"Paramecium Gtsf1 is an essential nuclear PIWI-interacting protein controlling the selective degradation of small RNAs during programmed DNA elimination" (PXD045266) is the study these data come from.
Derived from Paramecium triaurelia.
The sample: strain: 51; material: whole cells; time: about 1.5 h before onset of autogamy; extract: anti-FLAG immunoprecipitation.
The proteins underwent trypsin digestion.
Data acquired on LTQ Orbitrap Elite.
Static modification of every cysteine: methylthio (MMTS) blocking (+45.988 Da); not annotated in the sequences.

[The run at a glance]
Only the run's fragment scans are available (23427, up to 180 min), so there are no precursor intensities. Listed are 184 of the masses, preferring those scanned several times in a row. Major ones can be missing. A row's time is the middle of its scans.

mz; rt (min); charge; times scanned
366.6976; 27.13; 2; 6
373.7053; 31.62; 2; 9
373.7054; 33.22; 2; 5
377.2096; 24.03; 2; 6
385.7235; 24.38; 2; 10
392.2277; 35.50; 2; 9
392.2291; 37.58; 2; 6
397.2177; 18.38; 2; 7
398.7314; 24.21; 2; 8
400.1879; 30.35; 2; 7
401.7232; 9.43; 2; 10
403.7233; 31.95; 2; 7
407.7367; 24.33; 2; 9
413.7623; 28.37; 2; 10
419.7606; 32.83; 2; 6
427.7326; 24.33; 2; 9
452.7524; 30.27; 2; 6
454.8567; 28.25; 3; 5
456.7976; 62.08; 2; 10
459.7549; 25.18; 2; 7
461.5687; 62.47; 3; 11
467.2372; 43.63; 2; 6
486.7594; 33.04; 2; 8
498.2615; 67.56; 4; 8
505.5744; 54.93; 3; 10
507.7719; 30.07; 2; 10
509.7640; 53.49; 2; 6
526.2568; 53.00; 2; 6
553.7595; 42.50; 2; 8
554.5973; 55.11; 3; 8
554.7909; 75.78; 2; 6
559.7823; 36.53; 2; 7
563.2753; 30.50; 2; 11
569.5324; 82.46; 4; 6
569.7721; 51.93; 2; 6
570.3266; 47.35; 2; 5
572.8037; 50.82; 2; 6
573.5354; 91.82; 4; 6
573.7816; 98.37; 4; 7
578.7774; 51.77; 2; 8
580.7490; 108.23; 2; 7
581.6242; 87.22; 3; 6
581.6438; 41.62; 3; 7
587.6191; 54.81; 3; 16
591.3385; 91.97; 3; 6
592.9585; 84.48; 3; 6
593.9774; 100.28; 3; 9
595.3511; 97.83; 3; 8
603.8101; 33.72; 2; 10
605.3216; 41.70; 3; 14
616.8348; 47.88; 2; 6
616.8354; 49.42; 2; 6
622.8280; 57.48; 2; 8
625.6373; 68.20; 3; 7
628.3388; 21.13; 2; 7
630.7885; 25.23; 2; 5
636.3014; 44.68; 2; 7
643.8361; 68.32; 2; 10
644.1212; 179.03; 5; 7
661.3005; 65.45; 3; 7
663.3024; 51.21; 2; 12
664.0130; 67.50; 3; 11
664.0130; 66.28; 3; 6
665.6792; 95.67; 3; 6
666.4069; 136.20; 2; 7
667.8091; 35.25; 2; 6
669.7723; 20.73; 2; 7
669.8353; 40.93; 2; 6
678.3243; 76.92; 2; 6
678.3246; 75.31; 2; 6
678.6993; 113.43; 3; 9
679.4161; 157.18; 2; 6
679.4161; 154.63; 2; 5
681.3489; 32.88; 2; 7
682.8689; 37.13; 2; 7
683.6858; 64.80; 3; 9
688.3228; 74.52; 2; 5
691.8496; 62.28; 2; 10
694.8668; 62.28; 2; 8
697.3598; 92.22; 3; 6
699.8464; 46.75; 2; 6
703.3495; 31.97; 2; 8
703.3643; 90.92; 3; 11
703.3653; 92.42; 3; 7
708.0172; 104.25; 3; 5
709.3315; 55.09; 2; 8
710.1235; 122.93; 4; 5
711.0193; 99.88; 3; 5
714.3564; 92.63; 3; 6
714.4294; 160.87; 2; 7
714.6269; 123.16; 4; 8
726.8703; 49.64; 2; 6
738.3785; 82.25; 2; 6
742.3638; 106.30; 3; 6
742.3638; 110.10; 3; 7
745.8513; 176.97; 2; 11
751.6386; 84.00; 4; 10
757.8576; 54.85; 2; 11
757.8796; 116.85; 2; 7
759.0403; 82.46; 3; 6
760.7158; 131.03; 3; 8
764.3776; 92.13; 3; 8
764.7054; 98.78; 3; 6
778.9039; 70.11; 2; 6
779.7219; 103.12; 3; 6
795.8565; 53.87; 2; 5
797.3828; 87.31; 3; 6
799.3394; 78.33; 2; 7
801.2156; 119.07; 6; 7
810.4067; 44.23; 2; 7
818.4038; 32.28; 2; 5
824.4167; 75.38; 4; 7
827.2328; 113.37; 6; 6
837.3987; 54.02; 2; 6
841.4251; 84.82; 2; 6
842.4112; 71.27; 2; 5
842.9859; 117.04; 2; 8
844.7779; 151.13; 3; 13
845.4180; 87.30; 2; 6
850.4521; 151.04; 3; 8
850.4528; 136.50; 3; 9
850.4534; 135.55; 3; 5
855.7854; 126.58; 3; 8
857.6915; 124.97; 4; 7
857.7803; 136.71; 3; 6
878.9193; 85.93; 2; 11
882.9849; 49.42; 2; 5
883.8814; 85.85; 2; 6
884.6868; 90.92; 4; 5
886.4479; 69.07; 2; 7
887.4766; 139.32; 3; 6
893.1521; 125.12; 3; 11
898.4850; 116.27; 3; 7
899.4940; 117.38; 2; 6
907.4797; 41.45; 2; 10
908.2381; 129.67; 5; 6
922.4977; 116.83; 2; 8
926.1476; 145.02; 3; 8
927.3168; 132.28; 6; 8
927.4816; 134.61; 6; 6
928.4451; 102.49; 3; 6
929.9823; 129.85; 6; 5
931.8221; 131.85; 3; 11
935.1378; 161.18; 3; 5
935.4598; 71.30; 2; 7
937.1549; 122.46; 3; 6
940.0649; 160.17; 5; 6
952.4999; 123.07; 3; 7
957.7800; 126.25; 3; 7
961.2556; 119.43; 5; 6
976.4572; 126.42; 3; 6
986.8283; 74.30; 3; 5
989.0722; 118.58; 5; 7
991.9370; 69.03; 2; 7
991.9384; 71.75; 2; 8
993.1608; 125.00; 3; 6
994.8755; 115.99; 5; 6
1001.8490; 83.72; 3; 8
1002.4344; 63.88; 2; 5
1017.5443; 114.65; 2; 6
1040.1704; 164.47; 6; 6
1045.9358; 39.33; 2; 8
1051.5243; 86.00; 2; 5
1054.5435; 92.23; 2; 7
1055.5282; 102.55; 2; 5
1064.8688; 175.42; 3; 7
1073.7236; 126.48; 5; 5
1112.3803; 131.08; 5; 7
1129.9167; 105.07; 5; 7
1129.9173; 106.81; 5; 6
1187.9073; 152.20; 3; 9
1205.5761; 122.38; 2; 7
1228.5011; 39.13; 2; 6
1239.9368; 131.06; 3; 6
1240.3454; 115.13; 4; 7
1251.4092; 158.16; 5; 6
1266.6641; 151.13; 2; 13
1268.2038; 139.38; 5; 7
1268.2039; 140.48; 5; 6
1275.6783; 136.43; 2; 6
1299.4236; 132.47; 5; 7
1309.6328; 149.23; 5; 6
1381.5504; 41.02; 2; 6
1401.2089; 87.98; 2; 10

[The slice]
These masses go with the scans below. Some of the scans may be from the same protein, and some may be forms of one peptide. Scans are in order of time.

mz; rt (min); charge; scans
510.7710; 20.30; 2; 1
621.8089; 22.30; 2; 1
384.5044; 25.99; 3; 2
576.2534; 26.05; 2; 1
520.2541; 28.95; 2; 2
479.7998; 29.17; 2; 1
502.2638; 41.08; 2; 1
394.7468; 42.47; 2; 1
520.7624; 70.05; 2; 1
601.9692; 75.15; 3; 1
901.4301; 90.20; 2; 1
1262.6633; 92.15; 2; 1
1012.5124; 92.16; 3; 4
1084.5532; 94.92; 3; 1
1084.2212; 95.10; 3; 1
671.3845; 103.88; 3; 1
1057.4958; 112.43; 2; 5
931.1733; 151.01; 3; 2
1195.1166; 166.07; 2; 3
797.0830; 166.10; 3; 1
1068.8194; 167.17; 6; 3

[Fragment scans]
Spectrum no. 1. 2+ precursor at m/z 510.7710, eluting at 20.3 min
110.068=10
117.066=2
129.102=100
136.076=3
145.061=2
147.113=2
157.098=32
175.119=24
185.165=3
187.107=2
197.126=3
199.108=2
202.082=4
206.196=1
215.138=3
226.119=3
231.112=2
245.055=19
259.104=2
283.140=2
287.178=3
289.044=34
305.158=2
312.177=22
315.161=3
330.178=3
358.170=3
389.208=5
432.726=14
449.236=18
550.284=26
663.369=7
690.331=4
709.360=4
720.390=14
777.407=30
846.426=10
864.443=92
Fragment annotation: [(175.12, "y1"), (312.18, "y2"), (449.24, "y3"), (550.28, "y4"), (663.37, "y5"), (720.39, "y6"), (777.41, "y7"), (389.21, "y7(2+)"), (864.44, "y8"), (432.73, "y8(2+)"), (157.10, "b2"), (358.17, "b5"), (709.36, "b8"), (846.43, "b9"), (226.12, "b3-H2O"), (283.14, "b4-H2O"), (129.10, "a2"), (330.18, "a5"), (117.07, "internal SG-CO"), (145.06, "internal SG"), (187.11, "internal VS"), (202.08, "internal SGG"), (215.14, "internal LT")]
ID: GVSGGLTHHR, probability 99%
Source protein: Large ribosomal subunit protein uL15/eL18 domain-containing protein (POCTA_138.1.T0210157, A0A8S1UNM9, Paramecium octaurelia)

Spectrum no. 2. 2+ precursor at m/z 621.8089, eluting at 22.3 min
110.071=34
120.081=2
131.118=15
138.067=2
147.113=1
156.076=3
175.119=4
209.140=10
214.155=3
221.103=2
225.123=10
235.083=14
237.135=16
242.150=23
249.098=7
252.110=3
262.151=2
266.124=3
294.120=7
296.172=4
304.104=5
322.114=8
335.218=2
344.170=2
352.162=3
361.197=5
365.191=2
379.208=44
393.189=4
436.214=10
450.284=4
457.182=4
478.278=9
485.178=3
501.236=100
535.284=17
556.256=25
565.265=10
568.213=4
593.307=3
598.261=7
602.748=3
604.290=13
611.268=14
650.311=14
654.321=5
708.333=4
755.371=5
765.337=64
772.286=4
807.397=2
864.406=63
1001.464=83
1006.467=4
Fragment annotation: [(175.12, "y1"), (262.15, "y2"), (436.21, "y4"), (535.28, "y5"), (650.31, "y6"), (765.34, "y7"), (864.41, "y8"), (1001.46, "y9"), (501.24, "y9(2+)"), (565.27, "y10(2+)"), (242.15, "b2"), (379.21, "b3"), (478.28, "b4"), (593.31, "b5"), (708.33, "b6"), (807.40, "b7"), (556.26, "y10-H2O(2+)"), (225.12, "b2-NH3"), (361.20, "b3-H2O"), (214.16, "a2"), (450.28, "a4"), (209.14, "internal HV-CO"), (237.14, "internal HV"), (266.12, "internal QH"), (352.16, "internal HVD"), (365.19, "internal QHV"), (110.07, "imm(H)")]
ID: IQHVDDVSSSR, probability 99%
Source protein: a variant or close relative of Ribosomal protein L35A (POCTA_138.1.T0380263, A0A8S1U7C9, Paramecium octaurelia)

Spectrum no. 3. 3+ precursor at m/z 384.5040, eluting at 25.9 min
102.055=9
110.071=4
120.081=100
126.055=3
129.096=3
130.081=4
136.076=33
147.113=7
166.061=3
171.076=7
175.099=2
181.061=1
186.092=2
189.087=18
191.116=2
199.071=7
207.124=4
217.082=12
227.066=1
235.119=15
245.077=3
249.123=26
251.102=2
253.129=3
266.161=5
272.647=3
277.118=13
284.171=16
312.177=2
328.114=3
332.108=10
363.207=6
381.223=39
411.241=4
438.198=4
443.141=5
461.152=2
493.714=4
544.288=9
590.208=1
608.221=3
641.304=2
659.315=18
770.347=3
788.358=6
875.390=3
Fragment annotation: [(147.11, "y1"), (284.17, "y2"), (381.22, "y3"), (191.12, "y3(2+)"), (544.29, "y4"), (272.65, "y4(2+)"), (659.32, "y5"), (788.36, "y6"), (875.39, "y7"), (438.20, "y7(2+)"), (277.12, "b2"), (608.22, "b5"), (266.16, "y2-H2O"), (641.30, "y5-H2O"), (770.35, "y6-H2O"), (493.71, "y8-H2O(2+)"), (590.21, "b5-H2O"), (249.12, "a2"), (189.09, "internal ES-CO"), (199.07, "internal ES-H2O"), (207.12, "internal PH-CO"), (217.08, "internal ES"), (227.07, "internal ED-H2O"), (235.12, "internal PH"), (245.08, "internal ED"), (332.11, "internal SED"), (461.15, "internal ESED"), (102.06, "imm(E)"), (110.07, "imm(H)"), (120.08, "imm(F)"), (136.08, "imm(Y)")]
ID: FESEDYPHK, probability 99%
Source protein: 60S ribosomal protein L32 (POCTA_138.1.T0030212, A0A8S1SEG3, Paramecium octaurelia)

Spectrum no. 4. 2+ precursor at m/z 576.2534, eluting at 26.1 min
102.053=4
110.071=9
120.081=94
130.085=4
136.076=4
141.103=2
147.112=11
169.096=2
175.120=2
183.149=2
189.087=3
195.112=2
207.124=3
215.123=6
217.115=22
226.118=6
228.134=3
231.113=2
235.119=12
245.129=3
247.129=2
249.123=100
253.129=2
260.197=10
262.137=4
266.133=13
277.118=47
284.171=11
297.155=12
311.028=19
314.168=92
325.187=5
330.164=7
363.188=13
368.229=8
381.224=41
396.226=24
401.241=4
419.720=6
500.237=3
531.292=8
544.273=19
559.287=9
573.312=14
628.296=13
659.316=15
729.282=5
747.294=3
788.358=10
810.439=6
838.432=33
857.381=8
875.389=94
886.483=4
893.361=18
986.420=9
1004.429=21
Same neutral mass as scan 3, in a different charge state and at about the same time. The peaks in common include that scan's b2, y1, y2, y3, y5, y6 and y7.
Fragment annotation: [(147.11, "y1"), (284.17, "y2"), (381.22, "y3"), (659.32, "y5"), (330.16, "y5(2+)"), (788.36, "y6"), (875.39, "y7"), (1004.43, "y8"), (277.12, "b2"), (130.09, "y1-NH3"), (857.38, "y7-H2O"), (986.42, "y8-H2O"), (249.12, "a2"), (207.12, "internal PH-CO"), (235.12, "internal PH"), (102.05, "imm(E)"), (110.07, "imm(H)"), (120.08, "imm(F)"), (136.08, "imm(Y)")]
ID: FESEDYPHK, probability 99%
Source protein: 60S ribosomal protein L32 (POCTA_138.1.T0030212, A0A8S1SEG3, Paramecium octaurelia)

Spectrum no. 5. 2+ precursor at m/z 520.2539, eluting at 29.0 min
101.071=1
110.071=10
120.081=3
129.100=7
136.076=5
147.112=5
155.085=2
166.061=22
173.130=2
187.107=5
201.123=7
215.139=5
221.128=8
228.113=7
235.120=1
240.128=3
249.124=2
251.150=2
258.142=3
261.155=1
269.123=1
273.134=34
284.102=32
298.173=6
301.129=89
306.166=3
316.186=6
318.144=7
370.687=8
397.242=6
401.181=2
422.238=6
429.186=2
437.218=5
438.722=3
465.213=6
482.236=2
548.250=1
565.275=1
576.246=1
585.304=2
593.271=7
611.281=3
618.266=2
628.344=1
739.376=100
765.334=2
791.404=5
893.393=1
Fragment annotation: [(147.11, "y1"), (422.24, "y3"), (585.30, "y4"), (739.38, "y6"), (438.72, "y7(2+)"), (301.13, "b2"), (618.27, "b5"), (765.33, "b6"), (893.39, "b7"), (129.10, "y1-H2O"), (258.14, "y2-NH3"), (273.13, "a2"), (235.12, "internal HP"), (318.14, "internal PGY"), (465.21, "internal PGYF"), (593.27, "internal PGYFQ"), (101.07, "imm(Q)"), (110.07, "imm(H)"), (120.08, "imm(F)"), (136.08, "imm(Y)")]
ID: YHPGYFQK, probability 99%
Source protein: Large ribosomal subunit protein uL15/eL18 domain-containing protein (POCTA_138.1.T0210157, A0A8S1UNM9, Paramecium octaurelia)

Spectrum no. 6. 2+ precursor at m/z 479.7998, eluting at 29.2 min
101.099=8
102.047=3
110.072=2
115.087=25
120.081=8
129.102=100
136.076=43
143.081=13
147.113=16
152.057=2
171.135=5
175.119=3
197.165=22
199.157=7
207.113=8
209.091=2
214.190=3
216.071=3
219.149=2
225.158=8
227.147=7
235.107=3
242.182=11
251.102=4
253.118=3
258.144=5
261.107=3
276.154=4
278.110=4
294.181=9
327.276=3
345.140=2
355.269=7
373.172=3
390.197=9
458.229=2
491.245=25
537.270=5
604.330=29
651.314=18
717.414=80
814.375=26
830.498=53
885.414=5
Fragment annotation: [(147.11, "y1"), (276.15, "y2"), (390.20, "y3"), (491.25, "y4"), (604.33, "y5"), (717.41, "y6"), (830.50, "y7"), (355.27, "b3"), (129.10, "y1-H2O"), (258.14, "y2-H2O"), (373.17, "y3-NH3"), (225.16, "b2-NH3"), (214.19, "a2"), (327.28, "a3"), (345.14, "internal TNE")]
ID: KLLITNEK, probability 99%
Source protein: 60S ribosomal protein L32 (POCTA_138.1.T0030212, A0A8S1SEG3, Paramecium octaurelia)

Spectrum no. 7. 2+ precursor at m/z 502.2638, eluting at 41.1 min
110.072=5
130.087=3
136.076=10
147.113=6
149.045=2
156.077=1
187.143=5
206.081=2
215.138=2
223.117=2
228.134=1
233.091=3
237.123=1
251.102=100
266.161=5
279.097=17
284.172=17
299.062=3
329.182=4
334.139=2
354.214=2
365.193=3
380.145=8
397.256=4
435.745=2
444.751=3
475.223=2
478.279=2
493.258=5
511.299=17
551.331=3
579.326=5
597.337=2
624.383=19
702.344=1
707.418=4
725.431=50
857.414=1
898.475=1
Fragment annotation: [(147.11, "y1"), (284.17, "y2"), (397.26, "y3"), (511.30, "y4"), (624.38, "y5"), (725.43, "y6"), (444.75, "y7(2+)"), (279.10, "b2"), (380.15, "b3"), (857.41, "b7"), (130.09, "y1-NH3"), (266.16, "y2-H2O"), (707.42, "y6-H2O"), (354.21, "y6-H2O(2+)"), (435.75, "y7-H2O(2+)"), (475.22, "b4-H2O"), (702.34, "b6-H2O"), (251.10, "a2"), (493.26, "p-H2O(2+)"), (187.14, "internal TI-CO"), (215.14, "internal TI"), (228.13, "internal IN"), (329.18, "internal TIN"), (365.19, "internal NLH"), (478.28, "internal INLH"), (110.07, "imm(H)"), (136.08, "imm(Y)")]
ID: DYTINLHK, probability 99%
Source protein: 60S ribosomal protein L31 (POCTA_138.1.T1260084, A0A8S1XLZ3, Paramecium octaurelia)

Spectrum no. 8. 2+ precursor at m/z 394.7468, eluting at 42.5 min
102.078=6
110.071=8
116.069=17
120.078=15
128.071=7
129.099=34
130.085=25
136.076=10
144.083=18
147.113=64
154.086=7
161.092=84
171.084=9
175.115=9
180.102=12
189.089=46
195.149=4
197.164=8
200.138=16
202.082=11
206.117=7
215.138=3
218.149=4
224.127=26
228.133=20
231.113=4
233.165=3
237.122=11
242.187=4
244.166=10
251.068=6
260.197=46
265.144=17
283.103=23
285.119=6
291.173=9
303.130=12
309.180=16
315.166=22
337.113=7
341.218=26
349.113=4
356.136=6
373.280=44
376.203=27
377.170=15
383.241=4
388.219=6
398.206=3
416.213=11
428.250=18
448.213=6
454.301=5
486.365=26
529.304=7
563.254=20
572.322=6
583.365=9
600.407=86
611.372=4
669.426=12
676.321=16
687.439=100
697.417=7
Fragment annotation: [(147.11, "y1"), (260.20, "y2"), (373.28, "y3"), (486.37, "y4"), (600.41, "y5"), (687.44, "y6"), (189.09, "b2"), (303.13, "b3"), (416.21, "b4"), (130.09, "y1-NH3"), (242.19, "y2-H2O"), (669.43, "y6-H2O"), (285.12, "b3-H2O"), (398.21, "b4-H2O"), (161.09, "a2"), (388.22, "a4"), (200.14, "internal NI-CO"), (202.08, "internal SN"), (228.13, "internal NI"), (315.17, "internal SNI"), (341.22, "internal NIL"), (428.25, "internal SNIL"), (454.30, "internal NILL")]
ID: TSNILLK, probability 95%
Source protein: Uncharacterized protein (POCTA_138.1.T0060492, A0A8S1S827, Paramecium octaurelia)

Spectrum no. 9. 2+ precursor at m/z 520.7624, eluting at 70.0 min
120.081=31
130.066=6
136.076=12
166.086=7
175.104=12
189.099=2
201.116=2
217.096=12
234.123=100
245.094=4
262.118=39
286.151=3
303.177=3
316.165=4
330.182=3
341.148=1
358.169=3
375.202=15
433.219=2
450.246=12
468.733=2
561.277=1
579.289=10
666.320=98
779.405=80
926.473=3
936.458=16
Fragment annotation: [(303.18, "y2"), (450.25, "y3"), (579.29, "y4"), (666.32, "y5"), (779.41, "y6"), (926.47, "y7"), (262.12, "b2"), (375.20, "b3"), (286.15, "y2-NH3"), (433.22, "y3-NH3"), (561.28, "y4-H2O"), (245.09, "b2-NH3"), (234.12, "a2"), (120.08, "imm(F)")]
ID: NFISEFQR, probability 99%
Source protein: Gametocyte-specific factor 1 (POCTA_138.1.T0480180, A0A8S1UP93, Paramecium octaurelia)

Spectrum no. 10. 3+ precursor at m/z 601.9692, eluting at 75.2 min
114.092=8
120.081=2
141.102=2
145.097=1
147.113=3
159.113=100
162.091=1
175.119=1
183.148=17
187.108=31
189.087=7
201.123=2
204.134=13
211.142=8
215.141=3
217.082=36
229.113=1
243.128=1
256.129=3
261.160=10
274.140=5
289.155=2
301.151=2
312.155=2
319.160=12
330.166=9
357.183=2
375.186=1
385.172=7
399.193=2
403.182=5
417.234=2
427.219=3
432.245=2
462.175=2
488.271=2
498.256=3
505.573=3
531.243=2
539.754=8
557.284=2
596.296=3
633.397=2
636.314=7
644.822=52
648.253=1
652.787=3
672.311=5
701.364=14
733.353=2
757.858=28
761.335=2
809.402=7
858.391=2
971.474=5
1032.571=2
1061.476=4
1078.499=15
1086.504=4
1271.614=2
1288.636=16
Fragment annotation: none made
ID: not identified

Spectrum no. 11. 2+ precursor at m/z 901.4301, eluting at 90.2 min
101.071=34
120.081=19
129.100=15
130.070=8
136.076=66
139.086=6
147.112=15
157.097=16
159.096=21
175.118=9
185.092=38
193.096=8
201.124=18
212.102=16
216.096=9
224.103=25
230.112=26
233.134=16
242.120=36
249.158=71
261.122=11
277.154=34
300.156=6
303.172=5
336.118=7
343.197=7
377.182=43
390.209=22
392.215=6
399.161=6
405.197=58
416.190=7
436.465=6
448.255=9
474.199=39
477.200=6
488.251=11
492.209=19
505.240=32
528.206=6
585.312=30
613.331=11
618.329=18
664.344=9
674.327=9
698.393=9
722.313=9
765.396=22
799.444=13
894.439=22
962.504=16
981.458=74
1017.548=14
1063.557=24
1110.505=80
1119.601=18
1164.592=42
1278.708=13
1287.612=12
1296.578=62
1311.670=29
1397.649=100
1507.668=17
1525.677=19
Fragment annotation: [(175.12, "y1"), (303.17, "y2"), (390.21, "y3"), (505.24, "y4"), (618.33, "y5"), (765.40, "y6"), (894.44, "y7"), (981.46, "y8"), (1110.51, "y9"), (1296.58, "y10"), (1397.65, "y11"), (1525.68, "y12"), (277.15, "b2"), (1507.67, "y12-H2O"), (488.25, "b4-H2O"), (674.33, "b5-H2O"), (249.16, "a2"), (212.10, "internal QT-H2O"), (216.10, "internal SQ"), (230.11, "internal QT"), (343.20, "internal IQT"), (416.19, "internal QTW"), (101.07, "imm(Q)"), (120.08, "imm(F)"), (136.08, "imm(Y)")]
ID: YIQTWESEFIDSQR, probability 90%
Source protein: MPN domain-containing protein (POCTA_138.1.T0090080, A0A8S1SCT3, Paramecium octaurelia)

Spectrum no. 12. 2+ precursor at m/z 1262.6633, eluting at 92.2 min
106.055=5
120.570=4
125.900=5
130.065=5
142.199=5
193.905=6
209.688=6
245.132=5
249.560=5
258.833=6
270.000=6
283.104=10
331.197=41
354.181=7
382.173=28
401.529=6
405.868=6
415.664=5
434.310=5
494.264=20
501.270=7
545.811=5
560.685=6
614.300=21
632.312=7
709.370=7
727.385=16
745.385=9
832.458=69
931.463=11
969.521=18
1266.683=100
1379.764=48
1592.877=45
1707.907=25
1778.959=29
Fragment annotation: [(331.20, "y3"), (494.26, "y4"), (832.46, "y7"), (969.52, "y8"), (1266.68, "y11"), (1379.76, "y12"), (1592.88, "y15"), (1707.91, "y16"), (1778.96, "y17"), (245.13, "b2"), (632.31, "b6"), (745.39, "b7"), (931.46, "b9"), (614.30, "b6-H2O"), (727.39, "b7-H2O")]
ID: LMANTTIADGGVLPSIHPQLYPSK via the M+1 peak, probability 90%
Source protein: Histone H2A (POCTA_138.1.T0550019, A0A8S1UYM6, Paramecium octaurelia)

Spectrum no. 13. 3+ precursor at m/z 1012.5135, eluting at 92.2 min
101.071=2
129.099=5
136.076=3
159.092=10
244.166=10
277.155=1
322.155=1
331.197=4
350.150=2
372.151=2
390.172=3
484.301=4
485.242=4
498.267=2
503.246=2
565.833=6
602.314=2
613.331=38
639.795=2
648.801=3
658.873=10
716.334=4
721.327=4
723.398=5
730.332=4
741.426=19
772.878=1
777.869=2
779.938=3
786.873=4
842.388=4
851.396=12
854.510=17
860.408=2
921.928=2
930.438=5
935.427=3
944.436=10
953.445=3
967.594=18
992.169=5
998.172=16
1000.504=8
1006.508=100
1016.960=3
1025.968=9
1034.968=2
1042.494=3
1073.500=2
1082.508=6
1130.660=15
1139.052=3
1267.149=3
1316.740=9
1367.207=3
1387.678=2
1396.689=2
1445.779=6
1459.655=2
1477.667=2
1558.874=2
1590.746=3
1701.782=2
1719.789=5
Fragment annotation: none made
ID: no peptide assigned

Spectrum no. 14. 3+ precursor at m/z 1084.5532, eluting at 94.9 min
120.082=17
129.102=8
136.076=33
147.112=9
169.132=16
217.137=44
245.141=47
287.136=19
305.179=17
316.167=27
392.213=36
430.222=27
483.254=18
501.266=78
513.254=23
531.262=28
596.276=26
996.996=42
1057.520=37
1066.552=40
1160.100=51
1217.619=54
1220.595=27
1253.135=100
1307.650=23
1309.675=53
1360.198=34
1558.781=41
Fragment annotation: [(501.27, "y5"), (1057.52, "y10"), (1220.60, "y11"), (1558.78, "y14"), (997.00, "y18(2+)"), (1160.10, "y22(2+)"), (1217.62, "y23(2+)"), (1253.14, "y24(2+)"), (1309.68, "y25(2+)"), (1360.20, "y26(2+)"), (316.17, "b3"), (531.26, "b5"), (483.25, "y5-H2O"), (513.25, "b5-H2O"), (217.14, "a2"), (287.14, "internal ANT"), (136.08, "imm(Y)")]
ID: LMANTTIADGGVLPSIHPQLYPSKEDPSQAV via the M+2 peak, probability 90%
Source protein: Histone H2A (POCTA_138.1.T0550019, A0A8S1UYM6, Paramecium octaurelia)

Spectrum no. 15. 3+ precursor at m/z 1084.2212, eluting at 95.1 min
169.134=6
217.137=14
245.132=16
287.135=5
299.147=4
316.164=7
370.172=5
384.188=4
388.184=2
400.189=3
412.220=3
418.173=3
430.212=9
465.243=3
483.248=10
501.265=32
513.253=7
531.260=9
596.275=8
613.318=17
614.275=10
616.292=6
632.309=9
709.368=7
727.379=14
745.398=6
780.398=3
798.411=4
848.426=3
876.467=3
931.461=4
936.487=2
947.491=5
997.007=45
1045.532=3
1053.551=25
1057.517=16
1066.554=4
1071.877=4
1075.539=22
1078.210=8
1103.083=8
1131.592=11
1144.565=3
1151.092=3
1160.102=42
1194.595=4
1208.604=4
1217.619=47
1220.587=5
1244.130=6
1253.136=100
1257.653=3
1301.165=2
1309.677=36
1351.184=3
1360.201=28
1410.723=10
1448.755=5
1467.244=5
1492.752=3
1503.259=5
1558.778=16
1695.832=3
Fragment annotation: [(501.27, "y5"), (616.29, "y6"), (1057.52, "y10"), (1220.59, "y11"), (1558.78, "y14"), (1695.83, "y15"), (848.43, "y15(2+)"), (997.01, "y18(2+)"), (1053.55, "y19(2+)"), (1103.08, "y20(2+)"), (1131.59, "y21(2+)"), (1160.10, "y22(2+)"), (1217.62, "y23(2+)"), (1253.14, "y24(2+)"), (1309.68, "y25(2+)"), (1360.20, "y26(2+)"), (1410.72, "y27(2+)"), (1503.26, "y29(2+)"), (245.13, "b2"), (430.21, "b4"), (531.26, "b5"), (632.31, "b6"), (745.40, "b7"), (931.46, "b9"), (1144.57, "b12"), (1257.65, "b13"), (1467.24, "b28(2+)"), (1151.09, "y22-H2O(2+)"), (1208.60, "y23-H2O(2+)"), (1244.13, "y24-H2O(2+)"), (1301.17, "y25-NH3(2+)"), (1351.18, "y26-H2O(2+)"), (513.25, "b5-H2O"), (727.38, "b7-H2O"), (798.41, "b8-H2O"), (217.14, "a2"), (1078.21, "p-NH3(3+)"), (287.14, "internal ANT"), (384.19, "internal PSQA"), (388.18, "internal ANTT"), (418.17, "internal MANT")]
ID: LMANTTIADGGVLPSIHPQLYPSKEDPSQAV via the M+1 peak, probability 99%
Source protein: Histone H2A (POCTA_138.1.T0550019, A0A8S1UYM6, Paramecium octaurelia)

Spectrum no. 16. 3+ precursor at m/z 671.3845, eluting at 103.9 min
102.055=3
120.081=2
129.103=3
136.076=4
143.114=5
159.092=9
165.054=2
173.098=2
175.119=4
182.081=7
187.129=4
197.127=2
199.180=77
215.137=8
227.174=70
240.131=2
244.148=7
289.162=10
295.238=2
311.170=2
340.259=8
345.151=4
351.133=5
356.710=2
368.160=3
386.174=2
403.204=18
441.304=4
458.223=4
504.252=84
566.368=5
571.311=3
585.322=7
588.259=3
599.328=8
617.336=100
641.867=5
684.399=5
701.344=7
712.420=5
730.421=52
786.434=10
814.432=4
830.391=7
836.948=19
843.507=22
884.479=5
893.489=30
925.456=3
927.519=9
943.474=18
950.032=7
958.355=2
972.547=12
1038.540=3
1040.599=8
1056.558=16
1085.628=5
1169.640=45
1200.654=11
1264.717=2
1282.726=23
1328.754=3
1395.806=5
Fragment annotation: [(175.12, "y1"), (289.16, "y2"), (403.20, "y3"), (504.25, "y4"), (617.34, "y5"), (730.42, "y6"), (843.51, "y7"), (972.55, "y8"), (1085.63, "y9"), (1200.65, "y10"), (1328.75, "y11"), (836.95, "y14(2+)"), (893.49, "y15(2+)"), (950.03, "y16(2+)"), (227.17, "b2"), (340.26, "b3"), (441.30, "b4"), (684.40, "b6"), (927.52, "b8"), (1040.60, "b9"), (1169.64, "b10"), (585.32, "b10(2+)"), (1282.73, "b11"), (641.87, "b11(2+)"), (1395.81, "b12"), (386.17, "y3-NH3"), (599.33, "y5-H2O"), (356.71, "y6-H2O(2+)"), (884.48, "y15-H2O(2+)"), (1264.72, "b11-H2O"), (199.18, "a2"), (197.13, "internal IT-H2O"), (215.14, "internal IT"), (458.22, "internal ITNE"), (102.06, "imm(E)")]
ID: LLITNEKDLELLLTNNR, probability 99%
Source protein: 60S ribosomal protein L32 (POCTA_138.1.T0030212, A0A8S1SEG3, Paramecium octaurelia)

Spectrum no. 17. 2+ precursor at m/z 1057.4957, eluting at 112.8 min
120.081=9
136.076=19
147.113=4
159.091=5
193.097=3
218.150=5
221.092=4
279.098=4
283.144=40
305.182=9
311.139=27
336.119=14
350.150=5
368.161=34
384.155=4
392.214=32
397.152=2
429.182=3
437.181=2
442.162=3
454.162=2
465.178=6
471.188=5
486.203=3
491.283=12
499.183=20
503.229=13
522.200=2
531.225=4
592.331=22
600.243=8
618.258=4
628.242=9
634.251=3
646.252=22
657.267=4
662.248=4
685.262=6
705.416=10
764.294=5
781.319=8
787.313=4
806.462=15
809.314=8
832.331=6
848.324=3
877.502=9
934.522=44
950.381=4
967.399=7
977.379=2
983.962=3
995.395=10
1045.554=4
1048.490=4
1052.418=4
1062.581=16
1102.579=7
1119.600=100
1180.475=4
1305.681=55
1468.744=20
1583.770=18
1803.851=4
Fragment annotation: none made
ID: unassigned

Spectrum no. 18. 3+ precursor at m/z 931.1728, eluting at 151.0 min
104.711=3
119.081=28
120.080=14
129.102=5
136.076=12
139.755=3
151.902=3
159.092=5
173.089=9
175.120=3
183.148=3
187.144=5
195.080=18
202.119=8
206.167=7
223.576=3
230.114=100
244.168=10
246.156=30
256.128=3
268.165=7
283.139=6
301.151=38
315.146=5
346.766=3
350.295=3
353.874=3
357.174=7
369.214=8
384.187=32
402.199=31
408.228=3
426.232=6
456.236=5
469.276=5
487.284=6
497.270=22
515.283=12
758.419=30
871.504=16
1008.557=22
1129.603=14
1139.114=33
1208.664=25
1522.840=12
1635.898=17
Fragment annotation: [(175.12, "y1"), (246.16, "y2"), (758.42, "y7"), (871.50, "y8"), (1008.56, "y9"), (1208.66, "y11"), (1522.84, "y14"), (1635.90, "y15"), (1139.11, "y21(2+)"), (230.11, "b2"), (301.15, "b3"), (402.20, "b4"), (515.28, "b5"), (283.14, "b3-H2O"), (384.19, "b4-H2O"), (497.27, "b5-H2O"), (202.12, "a2"), (487.28, "a5")]
ID: TQATLGEVENILNTVSLHIGLINDAR, probability 90%
Source protein: a variant or close relative of Uncharacterized protein (POCTA_138.1.T0060492, A0A8S1S827, Paramecium octaurelia)

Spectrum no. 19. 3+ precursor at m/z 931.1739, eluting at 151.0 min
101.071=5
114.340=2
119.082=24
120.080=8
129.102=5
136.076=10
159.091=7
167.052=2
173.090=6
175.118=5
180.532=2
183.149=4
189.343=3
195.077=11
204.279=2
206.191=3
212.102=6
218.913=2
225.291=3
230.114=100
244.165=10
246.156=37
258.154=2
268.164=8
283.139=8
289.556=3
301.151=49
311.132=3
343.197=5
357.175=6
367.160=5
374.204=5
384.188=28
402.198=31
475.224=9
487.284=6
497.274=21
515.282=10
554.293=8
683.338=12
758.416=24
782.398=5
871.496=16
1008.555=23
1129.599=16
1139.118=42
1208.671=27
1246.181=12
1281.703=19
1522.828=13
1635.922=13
Same precursor as scan 18 and at about the same time. Recurring here: that scan's y2, y7, y8, y9, y11, y14, y15 and y21(2+).
Fragment annotation: [(175.12, "y1"), (246.16, "y2"), (475.22, "y4"), (758.42, "y7"), (871.50, "y8"), (1008.56, "y9"), (1208.67, "y11"), (1522.83, "y14"), (1635.92, "y15"), (1139.12, "y21(2+)"), (1246.18, "y23(2+)"), (1281.70, "y24(2+)"), (230.11, "b2"), (301.15, "b3"), (402.20, "b4"), (515.28, "b5"), (212.10, "b2-H2O"), (283.14, "b3-H2O"), (384.19, "b4-H2O"), (497.27, "b5-H2O"), (554.29, "b6-H2O"), (683.34, "b7-H2O"), (782.40, "b8-H2O"), (374.20, "a4"), (487.28, "a5"), (343.20, "internal ATLG"), (357.18, "internal ENI"), (101.07, "imm(Q)")]
ID: TQATLGEVENILNTVSLHIGLINDAR, probability 99%
Source protein: a variant or close relative of Uncharacterized protein (POCTA_138.1.T0060492, A0A8S1S827, Paramecium octaurelia)

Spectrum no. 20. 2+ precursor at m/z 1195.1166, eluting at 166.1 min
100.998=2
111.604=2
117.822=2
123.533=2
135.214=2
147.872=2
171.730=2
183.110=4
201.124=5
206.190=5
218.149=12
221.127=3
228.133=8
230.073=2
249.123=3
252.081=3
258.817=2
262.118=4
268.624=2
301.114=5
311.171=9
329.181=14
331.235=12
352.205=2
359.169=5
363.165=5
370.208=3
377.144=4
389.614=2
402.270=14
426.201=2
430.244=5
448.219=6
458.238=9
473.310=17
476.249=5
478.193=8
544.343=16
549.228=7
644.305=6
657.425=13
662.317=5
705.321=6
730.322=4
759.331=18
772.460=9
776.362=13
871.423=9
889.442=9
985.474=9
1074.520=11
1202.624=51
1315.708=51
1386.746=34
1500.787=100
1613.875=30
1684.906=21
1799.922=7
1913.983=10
Fragment annotation: [(218.15, "y2"), (331.24, "y3"), (402.27, "y4"), (473.31, "y5"), (544.34, "y6"), (657.43, "y7"), (772.46, "y8"), (1202.62, "y12"), (1315.71, "y13"), (1386.75, "y14"), (1500.79, "y15"), (1613.88, "y16"), (1684.91, "y17"), (1799.92, "y18"), (1913.98, "y19"), (228.13, "b3"), (329.18, "b4"), (476.25, "b5"), (705.32, "b7"), (776.36, "b8"), (889.44, "b9"), (1074.52, "b11"), (201.12, "y2-NH3"), (311.17, "b4-H2O"), (458.24, "b5-H2O"), (759.33, "b8-NH3"), (871.42, "b9-H2O"), (985.47, "b10-H2O"), (221.13, "internal TF-CO"), (249.12, "internal TF"), (262.12, "internal FN"), (301.11, "internal NDA"), (363.17, "internal TFN"), (370.21, "internal AINA"), (377.14, "internal FND"), (478.19, "internal TFND")]
ID: GAVTFNDAINAIDDSLDLAAALAK, probability 99%
Source protein: Uncharacterized protein (POCTA_138.1.T0060492, A0A8S1S827, Paramecium octaurelia)

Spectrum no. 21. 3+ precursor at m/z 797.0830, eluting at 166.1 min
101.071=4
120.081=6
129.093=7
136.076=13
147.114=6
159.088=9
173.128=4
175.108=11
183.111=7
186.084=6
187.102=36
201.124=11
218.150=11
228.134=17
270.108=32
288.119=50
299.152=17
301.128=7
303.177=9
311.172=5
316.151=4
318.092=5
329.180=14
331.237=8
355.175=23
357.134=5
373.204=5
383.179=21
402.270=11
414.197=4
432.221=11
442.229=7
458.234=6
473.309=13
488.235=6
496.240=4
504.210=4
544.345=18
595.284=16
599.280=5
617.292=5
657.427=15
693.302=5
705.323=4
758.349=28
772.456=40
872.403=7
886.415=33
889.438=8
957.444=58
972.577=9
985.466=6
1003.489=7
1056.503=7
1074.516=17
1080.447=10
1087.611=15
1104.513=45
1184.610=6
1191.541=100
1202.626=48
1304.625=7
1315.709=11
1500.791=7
Same neutral mass as scan 20, in a different charge state and at about the same time. Shared peaks include that scan's y4, y5, y6, y7, y8, y12, y13 and y15.
Fragment annotation: [(147.11, "y1"), (218.15, "y2"), (331.24, "y3"), (402.27, "y4"), (473.31, "y5"), (544.35, "y6"), (657.43, "y7"), (772.46, "y8"), (972.58, "y10"), (1087.61, "y11"), (1202.63, "y12"), (1315.71, "y13"), (1500.79, "y15"), (228.13, "b3"), (329.18, "b4"), (705.32, "b7"), (889.44, "b9"), (1003.49, "b10"), (1074.52, "b11"), (201.12, "y2-NH3"), (1184.61, "y12-H2O"), (311.17, "b4-H2O"), (458.23, "b5-H2O"), (758.35, "b8-H2O"), (872.40, "b9-NH3"), (985.47, "b10-H2O"), (1056.50, "b11-H2O"), (101.07, "a2"), (316.15, "internal DSL"), (318.09, "internal DDS"), (414.20, "internal NDAI"), (120.08, "imm(F)")]
ID: GAVTFNDAINAIDDSLDLAAALAK, probability 99%
Source protein: Uncharacterized protein (POCTA_138.1.T0060492, A0A8S1S827, Paramecium octaurelia)
Probably mixed in: GETISFAQYYEQR (2+, m/z 796.37): b3 288.12, y2 303.18, y3 432.22, b5 488.24, y4 595.28, y7 957.44, y8 1104.51, y9 1191.54, y10 1304.63

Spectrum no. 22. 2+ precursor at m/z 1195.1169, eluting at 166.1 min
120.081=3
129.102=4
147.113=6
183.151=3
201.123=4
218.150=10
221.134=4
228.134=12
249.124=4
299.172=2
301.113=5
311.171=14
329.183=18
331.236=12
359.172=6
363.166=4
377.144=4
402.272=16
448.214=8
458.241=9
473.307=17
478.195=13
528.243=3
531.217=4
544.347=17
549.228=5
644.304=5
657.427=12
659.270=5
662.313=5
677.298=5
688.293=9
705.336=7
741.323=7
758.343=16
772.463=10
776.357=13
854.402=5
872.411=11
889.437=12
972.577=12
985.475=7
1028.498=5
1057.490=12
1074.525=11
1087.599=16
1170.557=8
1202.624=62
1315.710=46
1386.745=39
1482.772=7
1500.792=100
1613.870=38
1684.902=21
Same precursor as scan 20 and at about the same time. The peaks in common include that scan's y7, y8, y12, y13, y14, y15, y16 and y17.
Fragment annotation: [(147.11, "y1"), (218.15, "y2"), (331.24, "y3"), (402.27, "y4"), (473.31, "y5"), (544.35, "y6"), (657.43, "y7"), (772.46, "y8"), (972.58, "y10"), (1087.60, "y11"), (1202.62, "y12"), (1315.71, "y13"), (1386.75, "y14"), (1500.79, "y15"), (1613.87, "y16"), (1684.90, "y17"), (228.13, "b3"), (329.18, "b4"), (776.36, "b8"), (889.44, "b9"), (1074.53, "b11"), (129.10, "y1-H2O"), (201.12, "y2-NH3"), (1482.77, "y15-H2O"), (311.17, "b4-H2O"), (458.24, "b5-H2O"), (688.29, "b7-NH3"), (758.34, "b8-H2O"), (872.41, "b9-NH3"), (985.48, "b10-H2O"), (1057.49, "b11-NH3"), (249.12, "internal TF"), (299.17, "internal AIN"), (301.11, "internal NDA"), (363.17, "internal TFN"), (377.14, "internal FND"), (478.20, "internal TFND"), (120.08, "imm(F)")]
ID: GAVTFNDAINAIDDSLDLAAALAK, probability 99%
Source protein: Uncharacterized protein (POCTA_138.1.T0060492, A0A8S1S827, Paramecium octaurelia)

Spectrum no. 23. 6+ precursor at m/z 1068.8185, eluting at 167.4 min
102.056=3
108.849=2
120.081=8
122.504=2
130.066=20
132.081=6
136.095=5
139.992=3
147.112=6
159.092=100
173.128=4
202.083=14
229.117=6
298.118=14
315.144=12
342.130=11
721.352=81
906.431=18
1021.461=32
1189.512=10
Fragment annotation: none made
ID: no reliable match

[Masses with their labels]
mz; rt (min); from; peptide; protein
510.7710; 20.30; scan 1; GVSGGLTHHR; Large ribosomal subunit protein uL15/eL18 domain-containing protein (A0A8S1UNM9)
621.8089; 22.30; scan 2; IQHVDDVSSSR; a variant or close relative of Ribosomal protein L35A (A0A8S1U7C9)
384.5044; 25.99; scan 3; FESEDYPHK; 60S ribosomal protein L32 (A0A8S1SEG3)
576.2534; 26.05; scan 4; FESEDYPHK; 60S ribosomal protein L32 (A0A8S1SEG3)
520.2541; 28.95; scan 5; YHPGYFQK; Large ribosomal subunit protein uL15/eL18 domain-containing protein (A0A8S1UNM9)
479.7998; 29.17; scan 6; KLLITNEK; 60S ribosomal protein L32 (A0A8S1SEG3)
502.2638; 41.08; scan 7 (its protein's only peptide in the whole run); DYTINLHK; 60S ribosomal protein L31 (A0A8S1XLZ3) (rests on one peptide)
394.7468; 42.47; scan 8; TSNILLK; Uncharacterized protein (A0A8S1S827)
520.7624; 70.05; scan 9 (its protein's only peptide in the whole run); NFISEFQR; Gametocyte-specific factor 1 (A0A8S1UP93) (rests on one peptide)
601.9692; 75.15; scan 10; unassigned; -
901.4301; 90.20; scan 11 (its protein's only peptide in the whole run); YIQTWESEFIDSQR; MPN domain-containing protein (A0A8S1SCT3) (rests on one peptide)
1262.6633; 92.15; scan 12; LMANTTIADGGVLPSIHPQLYPSK via the M+1 peak; Histone H2A (A0A8S1UYM6)
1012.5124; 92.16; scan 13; unassigned; -
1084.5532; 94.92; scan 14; LMANTTIADGGVLPSIHPQLYPSKEDPSQAV via the M+2 peak; Histone H2A (A0A8S1UYM6)
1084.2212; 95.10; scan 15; LMANTTIADGGVLPSIHPQLYPSKEDPSQAV via the M+1 peak; Histone H2A (A0A8S1UYM6)
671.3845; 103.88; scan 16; LLITNEKDLELLLTNNR; 60S ribosomal protein L32 (A0A8S1SEG3)
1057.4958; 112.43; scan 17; unassigned; -
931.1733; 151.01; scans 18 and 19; TQATLGEVENILNTVSLHIGLINDAR; a variant or close relative of Uncharacterized protein (A0A8S1S827)
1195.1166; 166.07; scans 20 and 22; GAVTFNDAINAIDDSLDLAAALAK; Uncharacterized protein (A0A8S1S827)
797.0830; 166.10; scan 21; GAVTFNDAINAIDDSLDLAAALAK; Uncharacterized protein (A0A8S1S827)
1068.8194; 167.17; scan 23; unassigned; -

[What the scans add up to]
- Scans 1 and 5: 2 peptides of Large ribosomal subunit protein uL15/eL18 domain-containing protein (POCTA_138.1.T0210157, A0A8S1UNM9, Paramecium octaurelia). These scans cover residues 33-42 and 48-55 of its 147 residues.
- Scans 3, 4, 6 and 16: 3 peptides of 60S ribosomal protein L32 (POCTA_138.1.T0030212, A0A8S1SEG3, Paramecium octaurelia). These scans cover residues 22-30 and 76-93 of its 136 residues.
- Scans 8, 18, 19, 20, 21 and 22: 3 peptides of Uncharacterized protein (POCTA_138.1.T0060492, A0A8S1S827, Paramecium octaurelia) or of its close relatives.
- Scans 12, 14 and 15: 2 peptides of Histone H2A (POCTA_138.1.T0550019, A0A8S1UYM6, Paramecium octaurelia). These scans cover residues 103-133 of its 133 residues.